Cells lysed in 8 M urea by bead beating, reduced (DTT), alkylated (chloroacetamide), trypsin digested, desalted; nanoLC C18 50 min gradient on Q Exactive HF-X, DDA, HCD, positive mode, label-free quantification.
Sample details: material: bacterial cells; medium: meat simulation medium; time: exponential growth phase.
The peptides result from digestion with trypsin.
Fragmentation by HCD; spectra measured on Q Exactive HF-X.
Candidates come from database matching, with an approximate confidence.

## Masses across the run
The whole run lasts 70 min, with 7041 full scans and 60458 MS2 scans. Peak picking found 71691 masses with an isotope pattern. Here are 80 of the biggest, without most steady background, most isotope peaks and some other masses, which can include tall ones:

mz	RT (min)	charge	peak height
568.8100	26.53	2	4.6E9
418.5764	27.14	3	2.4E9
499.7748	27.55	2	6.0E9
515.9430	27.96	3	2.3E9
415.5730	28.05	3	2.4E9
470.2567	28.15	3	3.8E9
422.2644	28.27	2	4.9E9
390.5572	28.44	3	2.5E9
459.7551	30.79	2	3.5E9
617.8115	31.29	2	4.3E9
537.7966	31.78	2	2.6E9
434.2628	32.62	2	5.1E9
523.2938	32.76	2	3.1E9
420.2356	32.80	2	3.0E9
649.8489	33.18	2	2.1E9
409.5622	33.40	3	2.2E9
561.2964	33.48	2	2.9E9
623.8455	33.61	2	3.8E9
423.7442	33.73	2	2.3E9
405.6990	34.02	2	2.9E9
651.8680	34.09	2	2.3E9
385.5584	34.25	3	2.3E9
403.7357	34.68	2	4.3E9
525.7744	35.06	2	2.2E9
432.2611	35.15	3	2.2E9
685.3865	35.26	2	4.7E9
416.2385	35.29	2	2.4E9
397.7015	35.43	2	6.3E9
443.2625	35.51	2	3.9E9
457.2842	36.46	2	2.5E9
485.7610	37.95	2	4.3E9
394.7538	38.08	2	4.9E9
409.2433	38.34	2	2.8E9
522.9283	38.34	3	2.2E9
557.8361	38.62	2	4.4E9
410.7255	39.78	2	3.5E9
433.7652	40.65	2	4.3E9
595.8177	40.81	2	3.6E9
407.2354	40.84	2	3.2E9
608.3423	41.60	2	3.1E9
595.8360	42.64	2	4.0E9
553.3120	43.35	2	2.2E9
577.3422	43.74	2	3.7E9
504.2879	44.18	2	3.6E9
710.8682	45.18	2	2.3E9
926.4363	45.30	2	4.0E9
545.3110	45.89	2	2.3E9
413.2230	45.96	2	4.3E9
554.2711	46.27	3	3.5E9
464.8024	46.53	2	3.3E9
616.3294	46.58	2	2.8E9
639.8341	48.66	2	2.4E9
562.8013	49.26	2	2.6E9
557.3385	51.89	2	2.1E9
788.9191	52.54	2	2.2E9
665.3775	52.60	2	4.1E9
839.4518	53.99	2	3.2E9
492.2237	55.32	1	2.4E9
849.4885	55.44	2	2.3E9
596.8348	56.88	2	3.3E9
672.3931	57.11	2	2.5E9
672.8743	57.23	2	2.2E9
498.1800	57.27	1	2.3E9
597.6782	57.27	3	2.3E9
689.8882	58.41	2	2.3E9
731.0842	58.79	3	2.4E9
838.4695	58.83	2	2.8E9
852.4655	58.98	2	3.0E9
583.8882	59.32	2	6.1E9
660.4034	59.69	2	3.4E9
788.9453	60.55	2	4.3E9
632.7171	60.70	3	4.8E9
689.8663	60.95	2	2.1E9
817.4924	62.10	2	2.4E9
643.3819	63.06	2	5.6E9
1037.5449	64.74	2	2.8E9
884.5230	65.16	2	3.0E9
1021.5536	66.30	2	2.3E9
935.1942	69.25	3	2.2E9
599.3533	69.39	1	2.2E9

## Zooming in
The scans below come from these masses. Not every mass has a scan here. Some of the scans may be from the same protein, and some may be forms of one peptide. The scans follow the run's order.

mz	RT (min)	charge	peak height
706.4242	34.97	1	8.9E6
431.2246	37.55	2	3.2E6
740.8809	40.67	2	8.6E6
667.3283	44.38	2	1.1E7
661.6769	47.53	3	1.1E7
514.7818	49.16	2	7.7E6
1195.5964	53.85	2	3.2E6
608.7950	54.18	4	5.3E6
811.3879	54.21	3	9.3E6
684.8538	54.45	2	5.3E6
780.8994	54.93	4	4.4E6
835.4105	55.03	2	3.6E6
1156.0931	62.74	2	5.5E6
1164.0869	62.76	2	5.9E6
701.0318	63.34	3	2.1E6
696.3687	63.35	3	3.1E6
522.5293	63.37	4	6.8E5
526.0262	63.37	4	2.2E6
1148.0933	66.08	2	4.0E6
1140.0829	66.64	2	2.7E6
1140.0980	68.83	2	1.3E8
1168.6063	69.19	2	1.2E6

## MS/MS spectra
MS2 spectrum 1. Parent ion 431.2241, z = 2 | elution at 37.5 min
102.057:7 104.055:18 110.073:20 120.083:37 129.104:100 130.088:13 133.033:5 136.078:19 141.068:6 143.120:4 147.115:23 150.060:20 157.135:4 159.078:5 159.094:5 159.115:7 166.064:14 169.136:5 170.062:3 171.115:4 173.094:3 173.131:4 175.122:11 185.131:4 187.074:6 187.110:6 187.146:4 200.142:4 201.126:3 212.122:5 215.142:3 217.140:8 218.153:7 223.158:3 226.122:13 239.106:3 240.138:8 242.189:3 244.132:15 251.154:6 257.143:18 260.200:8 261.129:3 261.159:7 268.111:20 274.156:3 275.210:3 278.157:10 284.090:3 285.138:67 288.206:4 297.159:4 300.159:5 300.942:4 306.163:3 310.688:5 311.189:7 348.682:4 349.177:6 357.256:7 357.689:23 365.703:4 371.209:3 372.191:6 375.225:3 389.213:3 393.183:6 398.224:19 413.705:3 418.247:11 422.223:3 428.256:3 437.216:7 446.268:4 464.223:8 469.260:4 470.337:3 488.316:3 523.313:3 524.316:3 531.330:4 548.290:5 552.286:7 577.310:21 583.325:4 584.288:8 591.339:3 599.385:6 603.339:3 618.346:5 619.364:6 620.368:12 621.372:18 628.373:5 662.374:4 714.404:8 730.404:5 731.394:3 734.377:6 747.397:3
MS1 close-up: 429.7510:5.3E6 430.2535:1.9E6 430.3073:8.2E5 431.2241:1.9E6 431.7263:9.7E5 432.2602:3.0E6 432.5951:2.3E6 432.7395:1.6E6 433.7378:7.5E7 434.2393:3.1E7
Putative peptide: FHLADKM
Assignment confidence: 0.99
Protein: Phosphoglycerate kinase (pgk, A0A1D2KJJ8)
Annotation:
104.055 → imm M
110.073 → imm H
120.083 → imm F
150.060 → y1
257.143 → a2
261.129 → y2-17
278.157 → y2
285.138 → b2
300.159 → int. LAD
348.682 → y6-18^2
349.177 → y6-17^2
357.689 → y6^2
393.183 → y3
398.224 → b3
422.223 → parent-18^2
428.256 → int. LADK
464.223 → y4
469.260 → b4
577.310 → y5
584.288 → b5

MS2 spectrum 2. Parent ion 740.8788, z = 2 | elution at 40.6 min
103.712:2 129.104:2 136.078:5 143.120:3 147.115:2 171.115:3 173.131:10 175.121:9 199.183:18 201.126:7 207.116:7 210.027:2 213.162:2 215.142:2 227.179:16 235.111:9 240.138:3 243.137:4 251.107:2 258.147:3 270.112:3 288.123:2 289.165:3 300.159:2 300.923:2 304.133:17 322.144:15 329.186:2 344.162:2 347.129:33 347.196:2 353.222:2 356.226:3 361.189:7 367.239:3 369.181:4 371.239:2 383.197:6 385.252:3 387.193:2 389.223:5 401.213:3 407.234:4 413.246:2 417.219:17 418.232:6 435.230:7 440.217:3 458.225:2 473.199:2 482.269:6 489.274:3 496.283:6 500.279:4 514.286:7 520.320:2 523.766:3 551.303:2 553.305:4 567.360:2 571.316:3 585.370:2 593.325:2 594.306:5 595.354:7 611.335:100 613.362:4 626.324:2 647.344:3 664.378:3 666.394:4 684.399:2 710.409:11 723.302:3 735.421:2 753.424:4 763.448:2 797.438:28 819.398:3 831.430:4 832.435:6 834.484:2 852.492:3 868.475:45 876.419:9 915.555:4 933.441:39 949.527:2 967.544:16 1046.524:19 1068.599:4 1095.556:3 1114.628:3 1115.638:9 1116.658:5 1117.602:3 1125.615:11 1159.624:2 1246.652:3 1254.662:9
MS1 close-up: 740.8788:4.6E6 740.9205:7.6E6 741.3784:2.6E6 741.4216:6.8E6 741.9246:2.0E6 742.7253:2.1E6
Putative peptide: AYSIIGGGDSAAAAEK
Assignment confidence: 0.99
Protein: Phosphoglycerate kinase (pgk, A0A1D2KJJ8)
Annotation:
129.104 → y1-18
136.078 → imm Y
147.115 → y1
207.116 → a2
235.111 → b2
258.147 → y2-18
304.133 → b3-18
322.144 → b3
329.186 → y3-18
347.196 → y3
401.213 → y4-17
407.234 → a4
417.219 → b4-18
418.232 → y4
435.230 → b4
489.274 → y5
523.766 → y12^2
647.344 → y7
819.398 → y9
876.419 → y10
933.441 → y11
1046.524 → y12
1246.652 → y14

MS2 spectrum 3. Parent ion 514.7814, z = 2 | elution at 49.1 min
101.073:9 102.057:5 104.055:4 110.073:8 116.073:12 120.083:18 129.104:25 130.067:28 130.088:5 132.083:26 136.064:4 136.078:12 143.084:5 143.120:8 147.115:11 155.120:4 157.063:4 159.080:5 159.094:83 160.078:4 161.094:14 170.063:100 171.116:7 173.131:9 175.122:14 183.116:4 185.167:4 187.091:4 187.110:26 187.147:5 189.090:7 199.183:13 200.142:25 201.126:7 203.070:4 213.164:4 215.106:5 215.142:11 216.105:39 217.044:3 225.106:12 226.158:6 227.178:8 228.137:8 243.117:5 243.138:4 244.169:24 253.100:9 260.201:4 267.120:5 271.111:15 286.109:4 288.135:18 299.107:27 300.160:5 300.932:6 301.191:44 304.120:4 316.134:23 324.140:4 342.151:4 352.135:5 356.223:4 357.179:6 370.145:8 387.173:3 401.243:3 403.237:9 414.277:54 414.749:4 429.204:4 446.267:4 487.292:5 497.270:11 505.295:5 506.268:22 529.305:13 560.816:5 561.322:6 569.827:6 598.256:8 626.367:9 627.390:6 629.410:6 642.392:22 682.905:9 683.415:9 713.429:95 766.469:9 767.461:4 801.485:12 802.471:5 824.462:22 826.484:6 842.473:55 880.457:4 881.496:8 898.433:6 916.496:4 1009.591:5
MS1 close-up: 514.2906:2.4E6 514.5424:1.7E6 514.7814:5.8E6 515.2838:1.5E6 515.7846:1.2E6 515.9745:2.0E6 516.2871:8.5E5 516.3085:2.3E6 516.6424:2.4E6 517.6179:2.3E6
Putative peptide: WEALDIGPK
Assignment confidence: 0.99
Protein: Phosphoglycerate kinase (pgk, A0A1D2KJJ8)
Annotation:
102.057 → imm E
129.104 → y1-18
130.088 → y1-17
147.115 → y1
159.094 → imm W
226.158 → y2-18
244.169 → y2
288.135 → a2
300.160 → int. ALD
301.191 → y3
316.134 → b2
387.173 → b3
414.277 → y4
429.204 → int. EALD
506.268 → parent-17^2
529.305 → y5
642.392 → y6
713.429 → y7
824.462 → y8-18
842.473 → y8

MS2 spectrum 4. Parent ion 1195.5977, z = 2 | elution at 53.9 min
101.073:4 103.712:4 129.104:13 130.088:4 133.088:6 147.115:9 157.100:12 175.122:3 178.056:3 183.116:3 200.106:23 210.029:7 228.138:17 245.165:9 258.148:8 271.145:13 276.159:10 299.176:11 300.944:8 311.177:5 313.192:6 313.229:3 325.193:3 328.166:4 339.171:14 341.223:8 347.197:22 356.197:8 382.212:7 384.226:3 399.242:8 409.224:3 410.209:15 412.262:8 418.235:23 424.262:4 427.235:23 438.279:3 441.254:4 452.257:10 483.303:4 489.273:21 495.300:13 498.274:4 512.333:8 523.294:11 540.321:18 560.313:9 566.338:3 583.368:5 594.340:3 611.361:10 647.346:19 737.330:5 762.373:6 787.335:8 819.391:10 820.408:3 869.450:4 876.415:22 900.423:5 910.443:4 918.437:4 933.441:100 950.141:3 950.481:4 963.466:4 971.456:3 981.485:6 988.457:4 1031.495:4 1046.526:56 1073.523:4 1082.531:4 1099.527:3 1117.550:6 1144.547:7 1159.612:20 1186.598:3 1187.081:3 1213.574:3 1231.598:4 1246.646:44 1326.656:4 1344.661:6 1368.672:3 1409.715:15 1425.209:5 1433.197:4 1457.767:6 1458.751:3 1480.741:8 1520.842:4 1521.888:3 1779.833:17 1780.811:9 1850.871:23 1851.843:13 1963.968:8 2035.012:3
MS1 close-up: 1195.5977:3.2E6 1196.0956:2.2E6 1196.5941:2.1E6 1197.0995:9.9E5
Putative peptide: GVAQALAD(-h2o)SDAYSIIGGGDSAAAAEK
Assignment confidence: 0.40
Alternatives: GVAQALADSD(-h2o)AYSIIGGGDSAAAAEK (0.35); GVAQALADS(-h2o)DAYSIIGGGDSAAAAEK (0.15)
Positional isomers that this scan does not fully resolve.
Protein: Phosphoglycerate kinase (pgk, A0A1D2KJJ8)
Annotation (best match):
101.073 → imm Q
129.104 → a2
130.088 → y1-17
147.115 → y1
157.100 → b2
200.106 → int. AQ
228.138 → b3
258.148 → y2-18
271.145 → int. AQA
276.159 → y2
299.176 → int. VAQ
313.192 → int. QAL
339.171 → b4-17
341.223 → int. IIGG
347.197 → y3
356.197 → b4
399.242 → a5
409.224 → b5-18
410.209 → b5-17
418.235 → y4
427.235 → b5
489.273 → y5
523.294 → b6-17
540.321 → b6
560.313 → y6
583.368 → a7
611.361 → b7
647.346 → y7
762.373 → y8
819.391 → y9
876.415 → y10
910.443 → b10
933.441 → y11
963.466 → b11-18
981.485 → b11
1046.526 → y12
1073.523 → y23-17^2
1117.550 → y24^2
1144.547 → b12
1159.612 → y13
1186.598 → parent-18^2
1187.081 → parent-17^2
1213.574 → b13-18
1246.646 → y14
1326.656 → b14-18
1344.661 → b14
1409.715 → y15
1480.741 → y16
1779.833 → y19
1850.871 → y20
1963.968 → y21

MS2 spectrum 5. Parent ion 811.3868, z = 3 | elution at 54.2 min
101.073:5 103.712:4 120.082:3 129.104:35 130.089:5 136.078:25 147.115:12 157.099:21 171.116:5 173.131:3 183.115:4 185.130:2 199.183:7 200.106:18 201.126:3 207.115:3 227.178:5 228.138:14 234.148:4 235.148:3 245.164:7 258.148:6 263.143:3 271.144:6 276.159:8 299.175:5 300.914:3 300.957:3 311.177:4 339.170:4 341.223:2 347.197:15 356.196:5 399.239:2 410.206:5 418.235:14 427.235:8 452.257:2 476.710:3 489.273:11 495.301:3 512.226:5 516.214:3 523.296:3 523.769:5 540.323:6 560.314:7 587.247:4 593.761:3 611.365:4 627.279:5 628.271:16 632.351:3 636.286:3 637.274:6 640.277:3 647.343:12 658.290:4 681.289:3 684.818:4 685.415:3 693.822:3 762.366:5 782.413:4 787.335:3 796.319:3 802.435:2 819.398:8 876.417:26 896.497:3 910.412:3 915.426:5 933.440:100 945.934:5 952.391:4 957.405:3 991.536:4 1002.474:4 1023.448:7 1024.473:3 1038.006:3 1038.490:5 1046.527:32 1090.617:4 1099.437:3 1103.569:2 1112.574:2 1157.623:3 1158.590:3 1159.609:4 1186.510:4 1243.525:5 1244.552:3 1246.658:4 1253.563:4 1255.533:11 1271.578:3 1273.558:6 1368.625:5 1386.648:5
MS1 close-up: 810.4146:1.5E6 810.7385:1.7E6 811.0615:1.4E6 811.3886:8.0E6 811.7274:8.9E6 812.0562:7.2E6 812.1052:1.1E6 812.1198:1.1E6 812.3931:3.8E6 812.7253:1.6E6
Relative to scan 2, the neutral mass is about 951.40 Da heavier. Recurring here: scan 2's y4, y5, y7, y9, y10, y11, y12 and y12^2. Shifted by that mass: scan 2's b2 to 1186.510 (b12 here).
Putative peptide: GVAQALADSDAYSIIGGGDSAAAAEK and an aluminium ion in place of three protons (+23.958 Da), position not fixed by the fragments
Assignment confidence: 0.90
Protein: Phosphoglycerate kinase (pgk, A0A1D2KJJ8)
Annotation:
101.073 → imm Q
129.104 → a2
130.089 → y1-17
136.078 → imm Y
147.115 → y1
157.099 → b2
171.116 → int. VA
173.131 → int. SI-28
183.115 → int. SI-18
185.130 → int. AL
199.183 → int. II-28
200.106 → int. AQ
201.126 → int. SI
227.178 → int. II
228.138 → b3
258.148 → y2-18
271.144 → int. AQA
276.159 → y2
299.175 → int. VAQ
339.170 → b4-17
341.223 → int. IIGG
347.197 → y3
356.196 → b4
399.239 → a5
410.206 → b5-17
418.235 → y4
427.235 → b5
489.273 → y5
523.296 → b6-17
523.769 → y12^2
540.323 → b6
560.314 → y6
611.365 → b7
647.343 → y7
762.366 → y8
819.398 → y9
876.417 → y10
915.426 → y11-18
933.440 → y11
1023.448 → b11
1046.527 → y12
1159.609 → y13
1186.510 → b12
1255.533 → b13-18
1368.625 → b14-18

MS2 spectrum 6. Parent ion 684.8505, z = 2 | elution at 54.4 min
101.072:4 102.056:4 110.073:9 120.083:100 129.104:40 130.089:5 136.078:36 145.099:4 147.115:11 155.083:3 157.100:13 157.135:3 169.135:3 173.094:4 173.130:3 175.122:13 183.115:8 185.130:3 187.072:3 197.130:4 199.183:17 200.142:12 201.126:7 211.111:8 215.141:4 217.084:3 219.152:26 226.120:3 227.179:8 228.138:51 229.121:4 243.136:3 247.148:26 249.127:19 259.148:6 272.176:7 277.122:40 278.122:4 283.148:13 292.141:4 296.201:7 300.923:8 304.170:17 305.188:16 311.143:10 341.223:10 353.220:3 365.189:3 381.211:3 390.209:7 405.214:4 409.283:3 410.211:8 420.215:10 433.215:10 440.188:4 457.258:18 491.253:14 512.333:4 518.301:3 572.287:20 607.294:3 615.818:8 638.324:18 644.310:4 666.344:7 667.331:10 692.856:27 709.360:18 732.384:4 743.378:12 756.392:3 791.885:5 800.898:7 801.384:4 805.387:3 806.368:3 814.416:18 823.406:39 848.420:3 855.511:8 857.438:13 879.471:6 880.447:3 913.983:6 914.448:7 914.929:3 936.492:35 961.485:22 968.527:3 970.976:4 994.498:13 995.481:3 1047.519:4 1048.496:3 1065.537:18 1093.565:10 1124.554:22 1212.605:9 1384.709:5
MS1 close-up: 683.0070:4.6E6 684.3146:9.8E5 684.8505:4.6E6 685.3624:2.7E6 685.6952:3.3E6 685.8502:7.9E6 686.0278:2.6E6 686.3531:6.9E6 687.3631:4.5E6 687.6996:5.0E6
Putative peptide: GVFELNAFADGTK
Assignment confidence: 0.99
Protein: Phosphoglycerate kinase (pgk, A0A1D2KJJ8)
Annotation:
102.056 → imm E
120.083 → imm F
129.104 → a2
130.089 → y1-17
147.115 → y1
157.100 → b2
304.170 → b3
305.188 → y3
390.209 → int. FEL
420.215 → y4
433.215 → b4
491.253 → y5
638.324 → y6
709.360 → y7
823.406 → y8
936.492 → y9
1047.519 → y10-18
1065.537 → y10
1212.605 → y11

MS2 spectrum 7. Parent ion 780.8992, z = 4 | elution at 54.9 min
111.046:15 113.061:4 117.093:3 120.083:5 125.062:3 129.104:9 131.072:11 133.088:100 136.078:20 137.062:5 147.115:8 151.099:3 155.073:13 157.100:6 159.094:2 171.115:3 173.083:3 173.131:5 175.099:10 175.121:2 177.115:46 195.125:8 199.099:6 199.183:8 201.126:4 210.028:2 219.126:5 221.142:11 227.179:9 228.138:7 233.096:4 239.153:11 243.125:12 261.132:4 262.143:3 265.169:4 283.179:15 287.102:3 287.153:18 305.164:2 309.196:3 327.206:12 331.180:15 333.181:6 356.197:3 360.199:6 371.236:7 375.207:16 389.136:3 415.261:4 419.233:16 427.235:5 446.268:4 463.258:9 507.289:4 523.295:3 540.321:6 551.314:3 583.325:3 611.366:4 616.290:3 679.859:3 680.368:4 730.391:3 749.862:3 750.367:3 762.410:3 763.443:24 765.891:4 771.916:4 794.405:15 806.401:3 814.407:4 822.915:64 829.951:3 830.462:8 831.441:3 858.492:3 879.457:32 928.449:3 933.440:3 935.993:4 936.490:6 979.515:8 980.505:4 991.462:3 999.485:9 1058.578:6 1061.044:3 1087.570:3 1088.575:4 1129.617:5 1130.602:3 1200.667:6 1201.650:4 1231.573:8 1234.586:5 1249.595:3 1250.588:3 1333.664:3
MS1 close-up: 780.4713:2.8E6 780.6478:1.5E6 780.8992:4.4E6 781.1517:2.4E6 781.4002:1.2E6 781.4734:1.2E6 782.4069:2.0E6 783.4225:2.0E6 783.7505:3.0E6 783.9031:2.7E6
Putative peptide: GVAQALADSDAYSIIGGGDSAAAAEKFHLADK as its M+1 isotope
Assignment confidence: 0.99
Protein: Phosphoglycerate kinase (pgk, A0A1D2KJJ8)
Annotation:
120.083 → imm F
129.104 → a2
136.078 → imm Y
147.115 → y1
157.100 → b2
228.138 → b3
262.143 → y2
287.102 → int. GGGD
333.181 → y3
356.197 → b4
371.236 → int. SIIG
389.136 → int. ADSD
427.235 → b5
446.268 → y4
523.295 → b6-17
540.321 → b6
583.325 → y5
611.366 → b7
679.859 → y13^2
730.391 → y6
765.891 → y15^2
794.405 → y16^2
814.407 → y17-17^2
822.915 → y17^2
858.492 → y7
879.457 → y18^2
928.449 → b10
935.993 → y19^2
936.490 → y19^2 M+1
979.515 → y20^2
999.485 → b11
1058.578 → y9
1061.044 → y21^2
1087.570 → y22-18^2
1129.617 → y10
1200.667 → y11
1231.573 → b13-18
1249.595 → b13
1250.588 → b13 M+1

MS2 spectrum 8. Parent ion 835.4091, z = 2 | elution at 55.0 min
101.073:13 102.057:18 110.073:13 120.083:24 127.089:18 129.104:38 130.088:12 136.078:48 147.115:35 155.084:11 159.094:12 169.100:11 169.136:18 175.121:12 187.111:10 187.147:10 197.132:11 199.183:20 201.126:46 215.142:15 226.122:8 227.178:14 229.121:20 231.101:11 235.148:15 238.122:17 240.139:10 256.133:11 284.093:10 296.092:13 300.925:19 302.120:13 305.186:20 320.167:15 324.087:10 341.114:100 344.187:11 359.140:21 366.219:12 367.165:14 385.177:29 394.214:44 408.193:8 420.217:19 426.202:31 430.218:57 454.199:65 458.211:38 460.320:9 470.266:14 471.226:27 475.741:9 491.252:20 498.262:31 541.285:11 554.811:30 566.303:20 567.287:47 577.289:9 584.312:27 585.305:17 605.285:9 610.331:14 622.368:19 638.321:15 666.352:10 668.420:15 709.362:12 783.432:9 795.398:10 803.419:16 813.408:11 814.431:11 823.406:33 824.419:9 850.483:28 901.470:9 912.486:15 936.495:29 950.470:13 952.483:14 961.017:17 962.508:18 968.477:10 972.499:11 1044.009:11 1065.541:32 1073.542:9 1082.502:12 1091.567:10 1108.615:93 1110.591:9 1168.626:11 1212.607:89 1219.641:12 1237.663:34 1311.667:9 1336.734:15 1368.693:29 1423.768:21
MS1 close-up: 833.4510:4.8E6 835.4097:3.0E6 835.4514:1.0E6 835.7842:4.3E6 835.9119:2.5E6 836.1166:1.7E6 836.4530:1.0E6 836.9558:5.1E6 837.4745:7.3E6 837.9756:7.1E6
Against scan 6, the neutral mass is about 301.12 Da heavier. The peaks in common include scan 6's y4, y5, y6, y7, y8, y9, y10 and y11. Moved by the same mass: scan 6's b2 to 458.211 (b5 here), b3 to 605.285 (b6 here).
Putative peptide: GPM(ox)GVFELNAFADGTK
Assignment confidence: 0.99
Protein: Phosphoglycerate kinase (pgk, A0A1D2KJJ8)
Annotation:
102.057 → imm E
120.083 → imm F
127.089 → a2
129.104 → y1-18
130.088 → y1-17
147.115 → y1
155.084 → b2
238.122 → b3-64
302.120 → b3
305.186 → y3
359.140 → b4
394.214 → b5-64
420.217 → y4
430.218 → a5
458.211 → b5
491.252 → y5
541.285 → b6-64
577.289 → a6
605.285 → b6
638.321 → y6
709.362 → y7
823.406 → y8
936.495 → y9
1065.541 → y10
1212.607 → y11
1311.667 → y12
1368.693 → y13

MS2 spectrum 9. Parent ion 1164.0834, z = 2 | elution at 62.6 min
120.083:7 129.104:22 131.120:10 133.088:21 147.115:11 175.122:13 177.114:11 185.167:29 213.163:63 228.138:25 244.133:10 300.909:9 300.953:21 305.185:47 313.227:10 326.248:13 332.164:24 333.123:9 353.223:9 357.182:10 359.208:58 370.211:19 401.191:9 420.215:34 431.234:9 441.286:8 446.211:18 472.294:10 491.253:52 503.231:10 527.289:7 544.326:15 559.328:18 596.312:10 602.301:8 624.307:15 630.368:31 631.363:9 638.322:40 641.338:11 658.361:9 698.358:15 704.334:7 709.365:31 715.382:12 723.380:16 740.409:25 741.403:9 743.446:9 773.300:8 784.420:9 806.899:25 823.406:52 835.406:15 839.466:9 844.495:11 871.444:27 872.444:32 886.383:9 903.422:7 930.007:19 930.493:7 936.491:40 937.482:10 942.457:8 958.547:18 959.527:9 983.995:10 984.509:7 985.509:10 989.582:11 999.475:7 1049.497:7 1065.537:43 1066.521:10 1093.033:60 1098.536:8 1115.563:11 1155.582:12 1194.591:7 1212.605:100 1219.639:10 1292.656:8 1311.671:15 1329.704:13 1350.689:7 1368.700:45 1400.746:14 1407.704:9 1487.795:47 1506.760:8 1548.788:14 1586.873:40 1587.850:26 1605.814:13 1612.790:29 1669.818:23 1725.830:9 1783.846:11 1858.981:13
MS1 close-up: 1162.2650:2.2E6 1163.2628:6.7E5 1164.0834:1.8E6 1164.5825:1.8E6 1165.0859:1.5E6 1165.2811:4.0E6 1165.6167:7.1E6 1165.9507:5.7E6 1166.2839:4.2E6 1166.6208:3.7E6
Relative to scan 8, this peptide measures about 657.35 Da heavier. The peaks in common include that scan's y6, y7, y8, y9, y10, y11, y12 and y13. Shifted by that mass: scan 8's b5 to 1115.563 (b10 here).
Putative peptide: LVIW(diox)NGPM(ox)GVFELNAFADGTK
Assignment confidence: 0.85
Alternatives: anything else (0.15)
Protein: Phosphoglycerate kinase (pgk, A0A1D2KJJ8)
Annotation:
120.083 → imm F
129.104 → y1-18
147.115 → y1
185.167 → a2
213.163 → b2
228.138 → int. LN
305.185 → y3
326.248 → b3
332.164 → int. IW(diox)
333.123 → int. W(diox)N
357.182 → int. ELN
401.191 → int. PM(ox)GV
420.215 → y4
431.234 → int. VIW(diox)
446.211 → int. IW(diox)N
491.253 → y5
503.231 → int. IW(diox)NG
544.326 → b4
630.368 → a5
638.322 → y6
641.338 → b5-17
658.361 → b5
698.358 → b6-17
709.365 → y7
715.382 → b6
806.899 → y15^2
823.406 → y8
835.406 → y16^2
936.491 → y9
942.457 → b8-17
999.475 → b9-17
1049.497 → y19-17^2
1065.537 → y10
1098.536 → b10-17
1115.563 → b10
1155.582 → parent-17^2
1194.591 → y11-18
1212.605 → y11
1311.671 → y12
1350.689 → y13-18
1368.700 → y13
1548.788 → y15-64
1605.814 → y16-64
1612.790 → y15
1669.818 → y16
1783.846 → y17

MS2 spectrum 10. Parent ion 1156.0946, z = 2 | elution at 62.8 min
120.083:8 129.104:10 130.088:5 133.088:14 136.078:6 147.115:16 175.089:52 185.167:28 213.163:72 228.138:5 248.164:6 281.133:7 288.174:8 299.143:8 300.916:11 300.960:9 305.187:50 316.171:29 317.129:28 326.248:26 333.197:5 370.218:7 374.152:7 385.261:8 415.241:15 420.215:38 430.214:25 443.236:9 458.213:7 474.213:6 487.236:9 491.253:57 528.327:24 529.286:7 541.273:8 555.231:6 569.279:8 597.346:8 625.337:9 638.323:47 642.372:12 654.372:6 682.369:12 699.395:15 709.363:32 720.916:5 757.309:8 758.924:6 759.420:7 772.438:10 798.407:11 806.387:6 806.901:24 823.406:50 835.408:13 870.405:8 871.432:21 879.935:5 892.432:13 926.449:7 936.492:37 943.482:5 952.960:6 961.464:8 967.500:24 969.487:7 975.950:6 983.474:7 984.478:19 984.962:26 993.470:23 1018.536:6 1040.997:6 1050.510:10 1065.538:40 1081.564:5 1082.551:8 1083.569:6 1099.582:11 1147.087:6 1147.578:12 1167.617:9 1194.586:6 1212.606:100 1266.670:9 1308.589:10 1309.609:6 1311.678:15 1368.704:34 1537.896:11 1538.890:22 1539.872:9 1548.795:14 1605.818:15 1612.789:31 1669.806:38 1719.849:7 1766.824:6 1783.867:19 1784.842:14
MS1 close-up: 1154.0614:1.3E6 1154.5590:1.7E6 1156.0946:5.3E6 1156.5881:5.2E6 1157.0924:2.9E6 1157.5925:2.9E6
Relative to scan 9, the neutral mass is about 15.98 Da lighter. The peaks in common include that scan's y11, y12, y13, y15, y15^2, y16, y16^2 and y17. Shifted by that mass: that scan's b5 to 642.372, b6 to 699.395, b10 to 1099.582.
Putative peptide: LVIW(ox)NGPM(ox)GVFELNAFADGTK
Assignment confidence: 0.90
Protein: Phosphoglycerate kinase (pgk, A0A1D2KJJ8)
Annotation:
120.083 → imm F
129.104 → y1-18
130.088 → y1-17
147.115 → y1
185.167 → a2
213.163 → b2
228.138 → int. LN
248.164 → y2
288.174 → int. IW(ox)-28
305.187 → y3
316.171 → int. IW(ox)
317.129 → int. W(ox)N
326.248 → b3
374.152 → int. W(ox)NG
415.241 → int. VIW(ox)
420.215 → y4
430.214 → int. IW(ox)N
487.236 → int. IW(ox)NG
491.253 → y5
528.327 → b4
529.286 → int. VIW(ox)N
625.337 → b5-17
638.323 → y6
642.372 → b5
682.369 → b6-17
699.395 → b6
709.363 → y7
806.387 → y8-17
806.901 → y15^2
823.406 → y8
835.408 → y16^2
892.432 → y17^2
926.449 → b8-17
936.492 → y9
943.482 → b8
983.474 → b9-17
984.962 → y18-17^2
993.470 → y18^2
1065.538 → y10
1081.564 → b10-18
1082.551 → b10-17
1099.582 → b10
1147.087 → parent-18^2
1147.578 → parent-17^2
1194.586 → y11-18
1212.606 → y11
1311.678 → y12
1368.704 → y13
1548.795 → y15-64
1605.818 → y16-64
1612.789 → y15
1669.806 → y16
1719.849 → y17-64
1766.824 → y17-17
1783.867 → y17

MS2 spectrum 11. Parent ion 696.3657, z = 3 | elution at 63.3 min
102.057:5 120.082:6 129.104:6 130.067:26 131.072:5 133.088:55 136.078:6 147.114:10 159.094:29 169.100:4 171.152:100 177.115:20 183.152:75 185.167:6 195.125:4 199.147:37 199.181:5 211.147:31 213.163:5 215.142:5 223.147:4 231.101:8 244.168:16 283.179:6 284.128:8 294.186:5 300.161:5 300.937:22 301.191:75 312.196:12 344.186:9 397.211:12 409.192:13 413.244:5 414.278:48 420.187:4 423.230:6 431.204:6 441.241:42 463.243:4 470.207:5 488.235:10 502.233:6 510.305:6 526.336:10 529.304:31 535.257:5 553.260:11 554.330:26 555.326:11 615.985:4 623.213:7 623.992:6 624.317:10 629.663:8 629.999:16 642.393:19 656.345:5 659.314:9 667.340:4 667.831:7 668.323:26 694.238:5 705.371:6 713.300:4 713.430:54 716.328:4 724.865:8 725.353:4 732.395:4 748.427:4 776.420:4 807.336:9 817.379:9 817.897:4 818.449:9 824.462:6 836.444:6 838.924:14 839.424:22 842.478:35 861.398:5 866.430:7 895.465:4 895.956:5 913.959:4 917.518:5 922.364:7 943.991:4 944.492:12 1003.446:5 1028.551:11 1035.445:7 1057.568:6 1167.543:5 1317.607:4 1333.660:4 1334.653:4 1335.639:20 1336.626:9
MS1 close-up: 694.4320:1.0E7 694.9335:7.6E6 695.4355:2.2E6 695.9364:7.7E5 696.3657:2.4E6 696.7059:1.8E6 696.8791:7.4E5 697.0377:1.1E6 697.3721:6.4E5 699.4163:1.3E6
Compared with scan 3, this peptide measures about 1058.53 Da heavier. Shared peaks include scan 3's y1, y2, y3, y4, y5, y6, y7 and y8.
Putative peptide: VVPITEIPADWEALDIGPK + an aluminium ion in place of three protons (+23.958 Da) (site open)
Assignment confidence: 0.90
Protein: Phosphoglycerate kinase (pgk, A0A1D2KJJ8)
Annotation:
102.057 → imm E
129.104 → y1-18
147.114 → y1
159.094 → imm W
169.100 → int. PA
171.152 → a2
183.152 → int. PI-28
199.147 → b2
211.147 → int. PI
215.142 → int. IT
231.101 → int. TE
244.168 → y2
283.179 → y3-18
294.186 → int. PIT-18
300.161 → int. ALD
301.191 → y3
312.196 → int. PIT
344.186 → int. ITE
413.244 → int. ALDI
414.278 → y4
441.241 → int. PITE
529.304 → y5
554.330 → int. PITEI
623.213 → int. PAD(al)WE
642.393 → y6
659.314 → y12-18^2
668.323 → y12^2
713.430 → y7
724.865 → y13^2
824.462 → y8-18
842.478 → y8
1028.551 → y9
1167.543 → y10
1335.639 → y12

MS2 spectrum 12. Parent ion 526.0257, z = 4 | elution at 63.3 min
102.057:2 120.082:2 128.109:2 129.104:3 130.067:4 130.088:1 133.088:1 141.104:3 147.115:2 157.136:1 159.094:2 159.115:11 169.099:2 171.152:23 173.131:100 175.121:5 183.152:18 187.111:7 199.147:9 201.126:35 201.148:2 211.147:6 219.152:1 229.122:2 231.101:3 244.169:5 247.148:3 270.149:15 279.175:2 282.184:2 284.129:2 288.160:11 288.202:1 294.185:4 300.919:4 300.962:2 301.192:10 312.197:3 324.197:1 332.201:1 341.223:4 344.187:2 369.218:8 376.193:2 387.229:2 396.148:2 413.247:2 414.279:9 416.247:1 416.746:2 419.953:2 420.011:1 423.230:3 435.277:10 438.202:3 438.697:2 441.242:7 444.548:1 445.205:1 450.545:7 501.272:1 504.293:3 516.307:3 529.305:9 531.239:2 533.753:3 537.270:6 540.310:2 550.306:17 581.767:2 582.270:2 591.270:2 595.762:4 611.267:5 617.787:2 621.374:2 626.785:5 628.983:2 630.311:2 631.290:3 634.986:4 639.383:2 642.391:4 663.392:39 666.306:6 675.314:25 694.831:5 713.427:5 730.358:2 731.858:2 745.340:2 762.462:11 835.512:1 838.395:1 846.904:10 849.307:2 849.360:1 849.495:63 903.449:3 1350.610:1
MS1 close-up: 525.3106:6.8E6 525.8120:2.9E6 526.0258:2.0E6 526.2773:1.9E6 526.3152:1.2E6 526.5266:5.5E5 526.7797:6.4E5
Against scan 11, the neutral mass is about 14.00 Da heavier. Recurring here: scan 11's b2, y1, y2, y3, y4, y5, y6 and y7. Moved by the same mass, divided by the ion's charge: that scan's y12^2 to 675.314, y13^2 to 731.858.
Putative peptide: VVPITEIPADWEALDIGPK, carrying a calcium ion in place of two protons (+37.947 Da) at an undetermined site
Assignment confidence: 0.90
Protein: Phosphoglycerate kinase (pgk, A0A1D2KJJ8)
Annotation:
102.057 → imm E
129.104 → y1-18
130.088 → y1-17
147.115 → y1
159.094 → imm W
171.152 → a2
199.147 → b2
244.169 → y2
282.184 → int. IPA
294.185 → int. PIT-18
301.192 → y3
312.197 → int. PIT
344.187 → int. ITE
413.247 → int. ALDI
414.279 → y4
441.242 → int. PITE
529.305 → y5
582.270 → y10-18^2
591.270 → y10^2
617.787 → y11-18^2
621.374 → b6-18
626.785 → y11^2
639.383 → b6
642.391 → y6
666.306 → y12-18^2
675.314 → y12^2
713.427 → y7
731.858 → y13^2
838.395 → y15-17^2
846.904 → y15^2
903.449 → y16^2

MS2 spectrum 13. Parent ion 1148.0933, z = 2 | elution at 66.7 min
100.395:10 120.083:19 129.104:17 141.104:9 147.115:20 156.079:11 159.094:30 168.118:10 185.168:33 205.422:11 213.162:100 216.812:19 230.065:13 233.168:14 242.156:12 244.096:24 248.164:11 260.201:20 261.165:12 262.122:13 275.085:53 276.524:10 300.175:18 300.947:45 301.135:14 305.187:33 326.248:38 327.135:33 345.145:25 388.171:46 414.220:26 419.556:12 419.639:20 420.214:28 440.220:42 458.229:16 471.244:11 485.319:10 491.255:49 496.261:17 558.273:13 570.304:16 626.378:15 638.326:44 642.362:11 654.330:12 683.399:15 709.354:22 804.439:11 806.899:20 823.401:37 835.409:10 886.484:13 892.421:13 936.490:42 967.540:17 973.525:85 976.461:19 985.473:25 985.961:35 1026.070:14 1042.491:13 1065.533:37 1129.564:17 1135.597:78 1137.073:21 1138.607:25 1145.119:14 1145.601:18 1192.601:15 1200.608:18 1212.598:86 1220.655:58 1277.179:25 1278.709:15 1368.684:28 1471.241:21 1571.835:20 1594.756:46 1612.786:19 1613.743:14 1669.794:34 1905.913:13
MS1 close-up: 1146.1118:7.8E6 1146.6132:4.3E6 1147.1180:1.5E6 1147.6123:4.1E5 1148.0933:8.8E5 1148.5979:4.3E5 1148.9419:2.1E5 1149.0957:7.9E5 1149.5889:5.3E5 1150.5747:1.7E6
Relative to scan 10, this peptide measures about 16.00 Da lighter. Recurring here: scan 10's y10, y11, y13, y15, y15^2, y16, y16^2 and y17^2. Shifted by that mass, divided by the ion's charge: scan 10's b5 to 626.378, b6 to 683.399, y18^2 to 985.473.
Putative peptide: LVIWNGPM(ox)GVFELNAFADGTK
Assignment confidence: 0.99
Protein: Phosphoglycerate kinase (pgk, A0A1D2KJJ8)
Annotation:
120.083 → imm F
129.104 → y1-18
147.115 → y1
159.094 → imm W
185.168 → a2
213.162 → b2
244.096 → int. ADG
248.164 → y2
300.175 → int. IW
301.135 → int. WN
305.187 → y3
326.248 → b3
345.145 → int. ADGT
414.220 → int. IWN
420.214 → y4
471.244 → int. IWNG
491.255 → y5
626.378 → b5
638.326 → y6
683.399 → b6
709.354 → y7
806.899 → y15^2
823.401 → y8
835.409 → y16^2
892.421 → y17^2
936.490 → y9
976.461 → y18-18^2
985.473 → y18^2
1065.533 → y10
1212.598 → y11
1368.684 → y13
1594.756 → y15-18
1612.786 → y15
1669.794 → y16

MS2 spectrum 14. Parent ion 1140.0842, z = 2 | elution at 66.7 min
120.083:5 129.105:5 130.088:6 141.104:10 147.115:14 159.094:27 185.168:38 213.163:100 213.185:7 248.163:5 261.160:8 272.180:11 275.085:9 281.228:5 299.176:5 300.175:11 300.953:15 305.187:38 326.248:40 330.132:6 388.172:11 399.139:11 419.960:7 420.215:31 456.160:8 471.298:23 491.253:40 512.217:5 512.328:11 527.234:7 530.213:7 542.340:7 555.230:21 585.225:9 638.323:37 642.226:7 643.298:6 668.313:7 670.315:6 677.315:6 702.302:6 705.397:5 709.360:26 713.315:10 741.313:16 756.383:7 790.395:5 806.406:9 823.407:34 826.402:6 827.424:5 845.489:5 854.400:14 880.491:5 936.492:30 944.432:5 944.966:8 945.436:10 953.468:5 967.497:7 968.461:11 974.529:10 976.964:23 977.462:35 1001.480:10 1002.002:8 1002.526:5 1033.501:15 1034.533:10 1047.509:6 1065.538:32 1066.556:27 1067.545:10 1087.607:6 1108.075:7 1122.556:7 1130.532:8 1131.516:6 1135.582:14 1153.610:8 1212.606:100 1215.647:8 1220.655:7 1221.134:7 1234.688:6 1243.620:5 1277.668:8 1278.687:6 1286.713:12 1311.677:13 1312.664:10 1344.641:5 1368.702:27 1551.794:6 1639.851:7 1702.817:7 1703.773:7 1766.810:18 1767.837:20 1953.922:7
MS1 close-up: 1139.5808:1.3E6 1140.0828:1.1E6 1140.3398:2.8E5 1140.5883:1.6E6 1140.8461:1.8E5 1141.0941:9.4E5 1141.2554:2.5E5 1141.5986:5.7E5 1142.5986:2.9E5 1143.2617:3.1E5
Compared with scan 13, the neutral mass is about 16.02 Da lighter. The peaks in common include scan 13's y5, y6, y7, y8, y9, y10, y11 and y13.
Putative peptide: LVIWNGPMGVFELNAFADGTK
Assignment confidence: 0.90
Protein: Phosphoglycerate kinase (pgk, A0A1D2KJJ8)
Annotation:
120.083 → imm F
129.105 → y1-18
130.088 → y1-17
147.115 → y1
159.094 → imm W
185.168 → a2
213.163 → b2
248.163 → y2
272.180 → int. IW-28
299.176 → int. LNA
300.175 → int. IW
305.187 → y3
326.248 → b3
420.215 → y4
491.253 → y5
512.328 → b4
638.323 → y6
709.360 → y7
790.395 → y15-17^2
823.407 → y8
936.492 → y9
968.461 → y18-18^2
1065.538 → y10
1212.606 → y11
1311.677 → y12
1368.702 → y13

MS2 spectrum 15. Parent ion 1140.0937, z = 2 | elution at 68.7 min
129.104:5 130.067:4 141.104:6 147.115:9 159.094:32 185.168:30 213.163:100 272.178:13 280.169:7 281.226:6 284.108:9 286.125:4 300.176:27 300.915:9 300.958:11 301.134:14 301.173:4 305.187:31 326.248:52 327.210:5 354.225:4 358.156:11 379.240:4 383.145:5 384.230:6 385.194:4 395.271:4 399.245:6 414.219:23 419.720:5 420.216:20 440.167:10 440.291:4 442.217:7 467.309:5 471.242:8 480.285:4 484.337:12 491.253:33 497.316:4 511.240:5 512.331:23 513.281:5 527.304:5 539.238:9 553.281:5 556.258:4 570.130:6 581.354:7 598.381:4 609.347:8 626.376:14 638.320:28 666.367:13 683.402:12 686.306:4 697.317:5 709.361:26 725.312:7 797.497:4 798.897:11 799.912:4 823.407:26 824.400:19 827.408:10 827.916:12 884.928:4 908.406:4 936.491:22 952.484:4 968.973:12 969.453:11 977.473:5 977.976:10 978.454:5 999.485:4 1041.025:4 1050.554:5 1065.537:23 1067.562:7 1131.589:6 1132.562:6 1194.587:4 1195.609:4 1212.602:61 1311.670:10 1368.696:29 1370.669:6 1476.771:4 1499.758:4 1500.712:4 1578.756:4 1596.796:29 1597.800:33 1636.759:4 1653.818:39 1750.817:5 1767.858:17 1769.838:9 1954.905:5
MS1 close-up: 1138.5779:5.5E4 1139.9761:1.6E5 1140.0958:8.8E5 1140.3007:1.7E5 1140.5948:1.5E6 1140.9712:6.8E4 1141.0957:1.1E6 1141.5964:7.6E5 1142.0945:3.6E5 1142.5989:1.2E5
The same precursor as scan 14, but 2 min later. The peaks in common include that scan's y6, y7, y8, y9, y10, y11, y12 and y13.
Putative peptide: LVIWNGPMGVFELNAFADGTK
Assignment confidence: 0.99
Protein: Phosphoglycerate kinase (pgk, A0A1D2KJJ8)
Annotation:
129.104 → y1-18
147.115 → y1
159.094 → imm W
185.168 → a2
213.163 → b2
272.178 → int. IW-28
286.125 → int. GPM
300.176 → int. IW
301.134 → int. WN
305.187 → y3
326.248 → b3
358.156 → int. WNG
385.194 → int. PMGV
399.245 → int. VIW
414.219 → int. IWN
420.216 → y4
471.242 → int. IWNG
484.337 → a4
491.253 → y5
512.331 → b4
598.381 → a5
609.347 → b5-17
626.376 → b5
638.320 → y6
666.367 → b6-17
683.402 → b6
709.361 → y7
798.897 → y15^2
823.407 → y8
827.408 → y16^2
827.916 → y16^2 M+1
936.491 → y9
968.973 → y18-17^2
977.473 → y18^2
977.976 → y18^2 M+1
1050.554 → b10-17
1065.537 → y10
1131.589 → parent-17^2
1194.587 → y11-18
1212.602 → y11
1311.670 → y12
1368.696 → y13
1499.758 → y14
1596.796 → y15
1597.800 → y15 M+1
1653.818 → y16
1750.817 → y17-17
1767.858 → y17

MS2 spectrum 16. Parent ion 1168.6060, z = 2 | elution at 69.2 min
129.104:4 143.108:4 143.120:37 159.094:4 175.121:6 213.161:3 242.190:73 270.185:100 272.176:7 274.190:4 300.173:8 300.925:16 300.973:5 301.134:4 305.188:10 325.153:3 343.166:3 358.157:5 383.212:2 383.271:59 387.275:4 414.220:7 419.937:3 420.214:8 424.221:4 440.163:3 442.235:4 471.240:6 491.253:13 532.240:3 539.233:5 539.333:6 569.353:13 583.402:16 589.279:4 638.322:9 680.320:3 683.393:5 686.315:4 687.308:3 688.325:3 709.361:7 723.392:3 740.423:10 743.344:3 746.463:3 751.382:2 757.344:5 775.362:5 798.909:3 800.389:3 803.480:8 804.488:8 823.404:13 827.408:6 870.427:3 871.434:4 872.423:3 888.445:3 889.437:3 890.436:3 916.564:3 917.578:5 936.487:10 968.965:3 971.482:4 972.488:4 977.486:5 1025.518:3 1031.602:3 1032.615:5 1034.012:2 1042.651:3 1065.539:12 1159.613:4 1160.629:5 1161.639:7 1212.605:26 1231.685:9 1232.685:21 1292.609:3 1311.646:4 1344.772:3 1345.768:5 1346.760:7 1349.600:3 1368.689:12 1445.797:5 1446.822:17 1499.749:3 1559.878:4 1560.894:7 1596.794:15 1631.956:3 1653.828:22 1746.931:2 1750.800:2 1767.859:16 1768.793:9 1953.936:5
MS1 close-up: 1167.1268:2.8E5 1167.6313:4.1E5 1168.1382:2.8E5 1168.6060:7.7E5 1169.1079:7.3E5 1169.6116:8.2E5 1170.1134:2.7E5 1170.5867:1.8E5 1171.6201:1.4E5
Against scan 15, this peptide measures about 57.02 Da heavier. Recurring here: scan 15's y13, y14, y15, y15^2, y16, y16^2, y17 and y18^2. Shifted by that mass: that scan's b2 to 270.185, b3 to 383.271, b4 to 569.353, b5 to 683.393, b6 to 740.423.
Putative peptide: (cam)-LVIWNGPMGVFELNAFADGTK
Assignment confidence: 0.70
Alternatives: anything else (0.30)
Protein: Phosphoglycerate kinase (pgk, A0A1D2KJJ8), if the peptide is right
Annotation:
129.104 → y1-18
143.120 → a1
159.094 → imm W
213.161 → int. VI
242.190 → a2
270.185 → b2
300.173 → int. IW
301.134 → int. WN
305.188 → y3
358.157 → int. WNG
383.271 → b3
414.220 → int. IWN
420.214 → y4
471.240 → int. IWNG
491.253 → y5
569.353 → b4
638.322 → y6
683.393 → b5
709.361 → y7
723.392 → b6-17
740.423 → b6
798.909 → y15^2
823.404 → y8
827.408 → y16^2
936.487 → y9
968.965 → y18-17^2
977.486 → y18^2
1034.012 → y19^2
1065.539 → y10
1159.613 → parent-18^2
1212.605 → y11
1368.689 → y13
1499.749 → y14
1596.794 → y15
1653.828 → y16
1767.859 → y17
1953.936 → y18

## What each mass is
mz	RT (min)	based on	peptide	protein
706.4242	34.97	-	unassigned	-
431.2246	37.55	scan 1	FHLADKM	pgk
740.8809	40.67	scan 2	AYSIIGGGDSAAAAEK	pgk
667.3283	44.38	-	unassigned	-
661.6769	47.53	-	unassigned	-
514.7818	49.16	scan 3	WEALDIGPK	pgk
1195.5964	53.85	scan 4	GVAQALAD(-h2o)SDAYSIIGGGDSAAAAEK (site uncertain)	pgk
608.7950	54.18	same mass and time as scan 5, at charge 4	GVAQALADSDAYSIIGGGDSAAAAEK with an aluminium ion in place of three protons (+23.958 Da); the site is not settled	pgk
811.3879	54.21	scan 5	GVAQALADSDAYSIIGGGDSAAAAEK with an aluminium ion in place of three protons (+23.958 Da) (unlocalised)	pgk
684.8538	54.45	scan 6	GVFELNAFADGTK	pgk
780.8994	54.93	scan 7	GVAQALADSDAYSIIGGGDSAAAAEKFHLADK as its M+1 isotope	pgk
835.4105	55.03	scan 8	GPM(ox)GVFELNAFADGTK	pgk
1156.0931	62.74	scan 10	LVIW(ox)NGPM(ox)GVFELNAFADGTK	pgk
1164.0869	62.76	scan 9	LVIW(diox)NGPM(ox)GVFELNAFADGTK	pgk
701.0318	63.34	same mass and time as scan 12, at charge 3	VVPITEIPADWEALDIGPK with a calcium ion in place of two protons (+37.947 Da) (unlocalised)	pgk
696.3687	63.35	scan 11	VVPITEIPADWEALDIGPK plus an aluminium ion in place of three protons (+23.958 Da), site not determined	pgk
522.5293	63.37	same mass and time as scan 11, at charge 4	VVPITEIPADWEALDIGPK + an aluminium ion in place of three protons (+23.958 Da) (site open)	pgk
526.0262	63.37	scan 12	VVPITEIPADWEALDIGPK and a calcium ion in place of two protons (+37.947 Da), position not fixed by the fragments	pgk
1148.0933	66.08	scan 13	LVIWNGPM(ox)GVFELNAFADGTK	pgk
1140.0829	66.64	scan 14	LVIWNGPMGVFELNAFADGTK	pgk
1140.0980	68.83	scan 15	LVIWNGPMGVFELNAFADGTK	pgk
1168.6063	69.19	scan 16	(cam)-LVIWNGPMGVFELNAFADGTK (uncertain)	pgk, if the peptide is right

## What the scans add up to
- Scans 1, 2, 3, 4, 5, 6, 7, 8, 9, 10, 11, 12, 13, 14 and 15: 9 peptides of Phosphoglycerate kinase (pgk, A0A1D2KJJ8). These scans cover residues 280-298 and 312-365 of its 393 residues. Scan 16 may belong here too.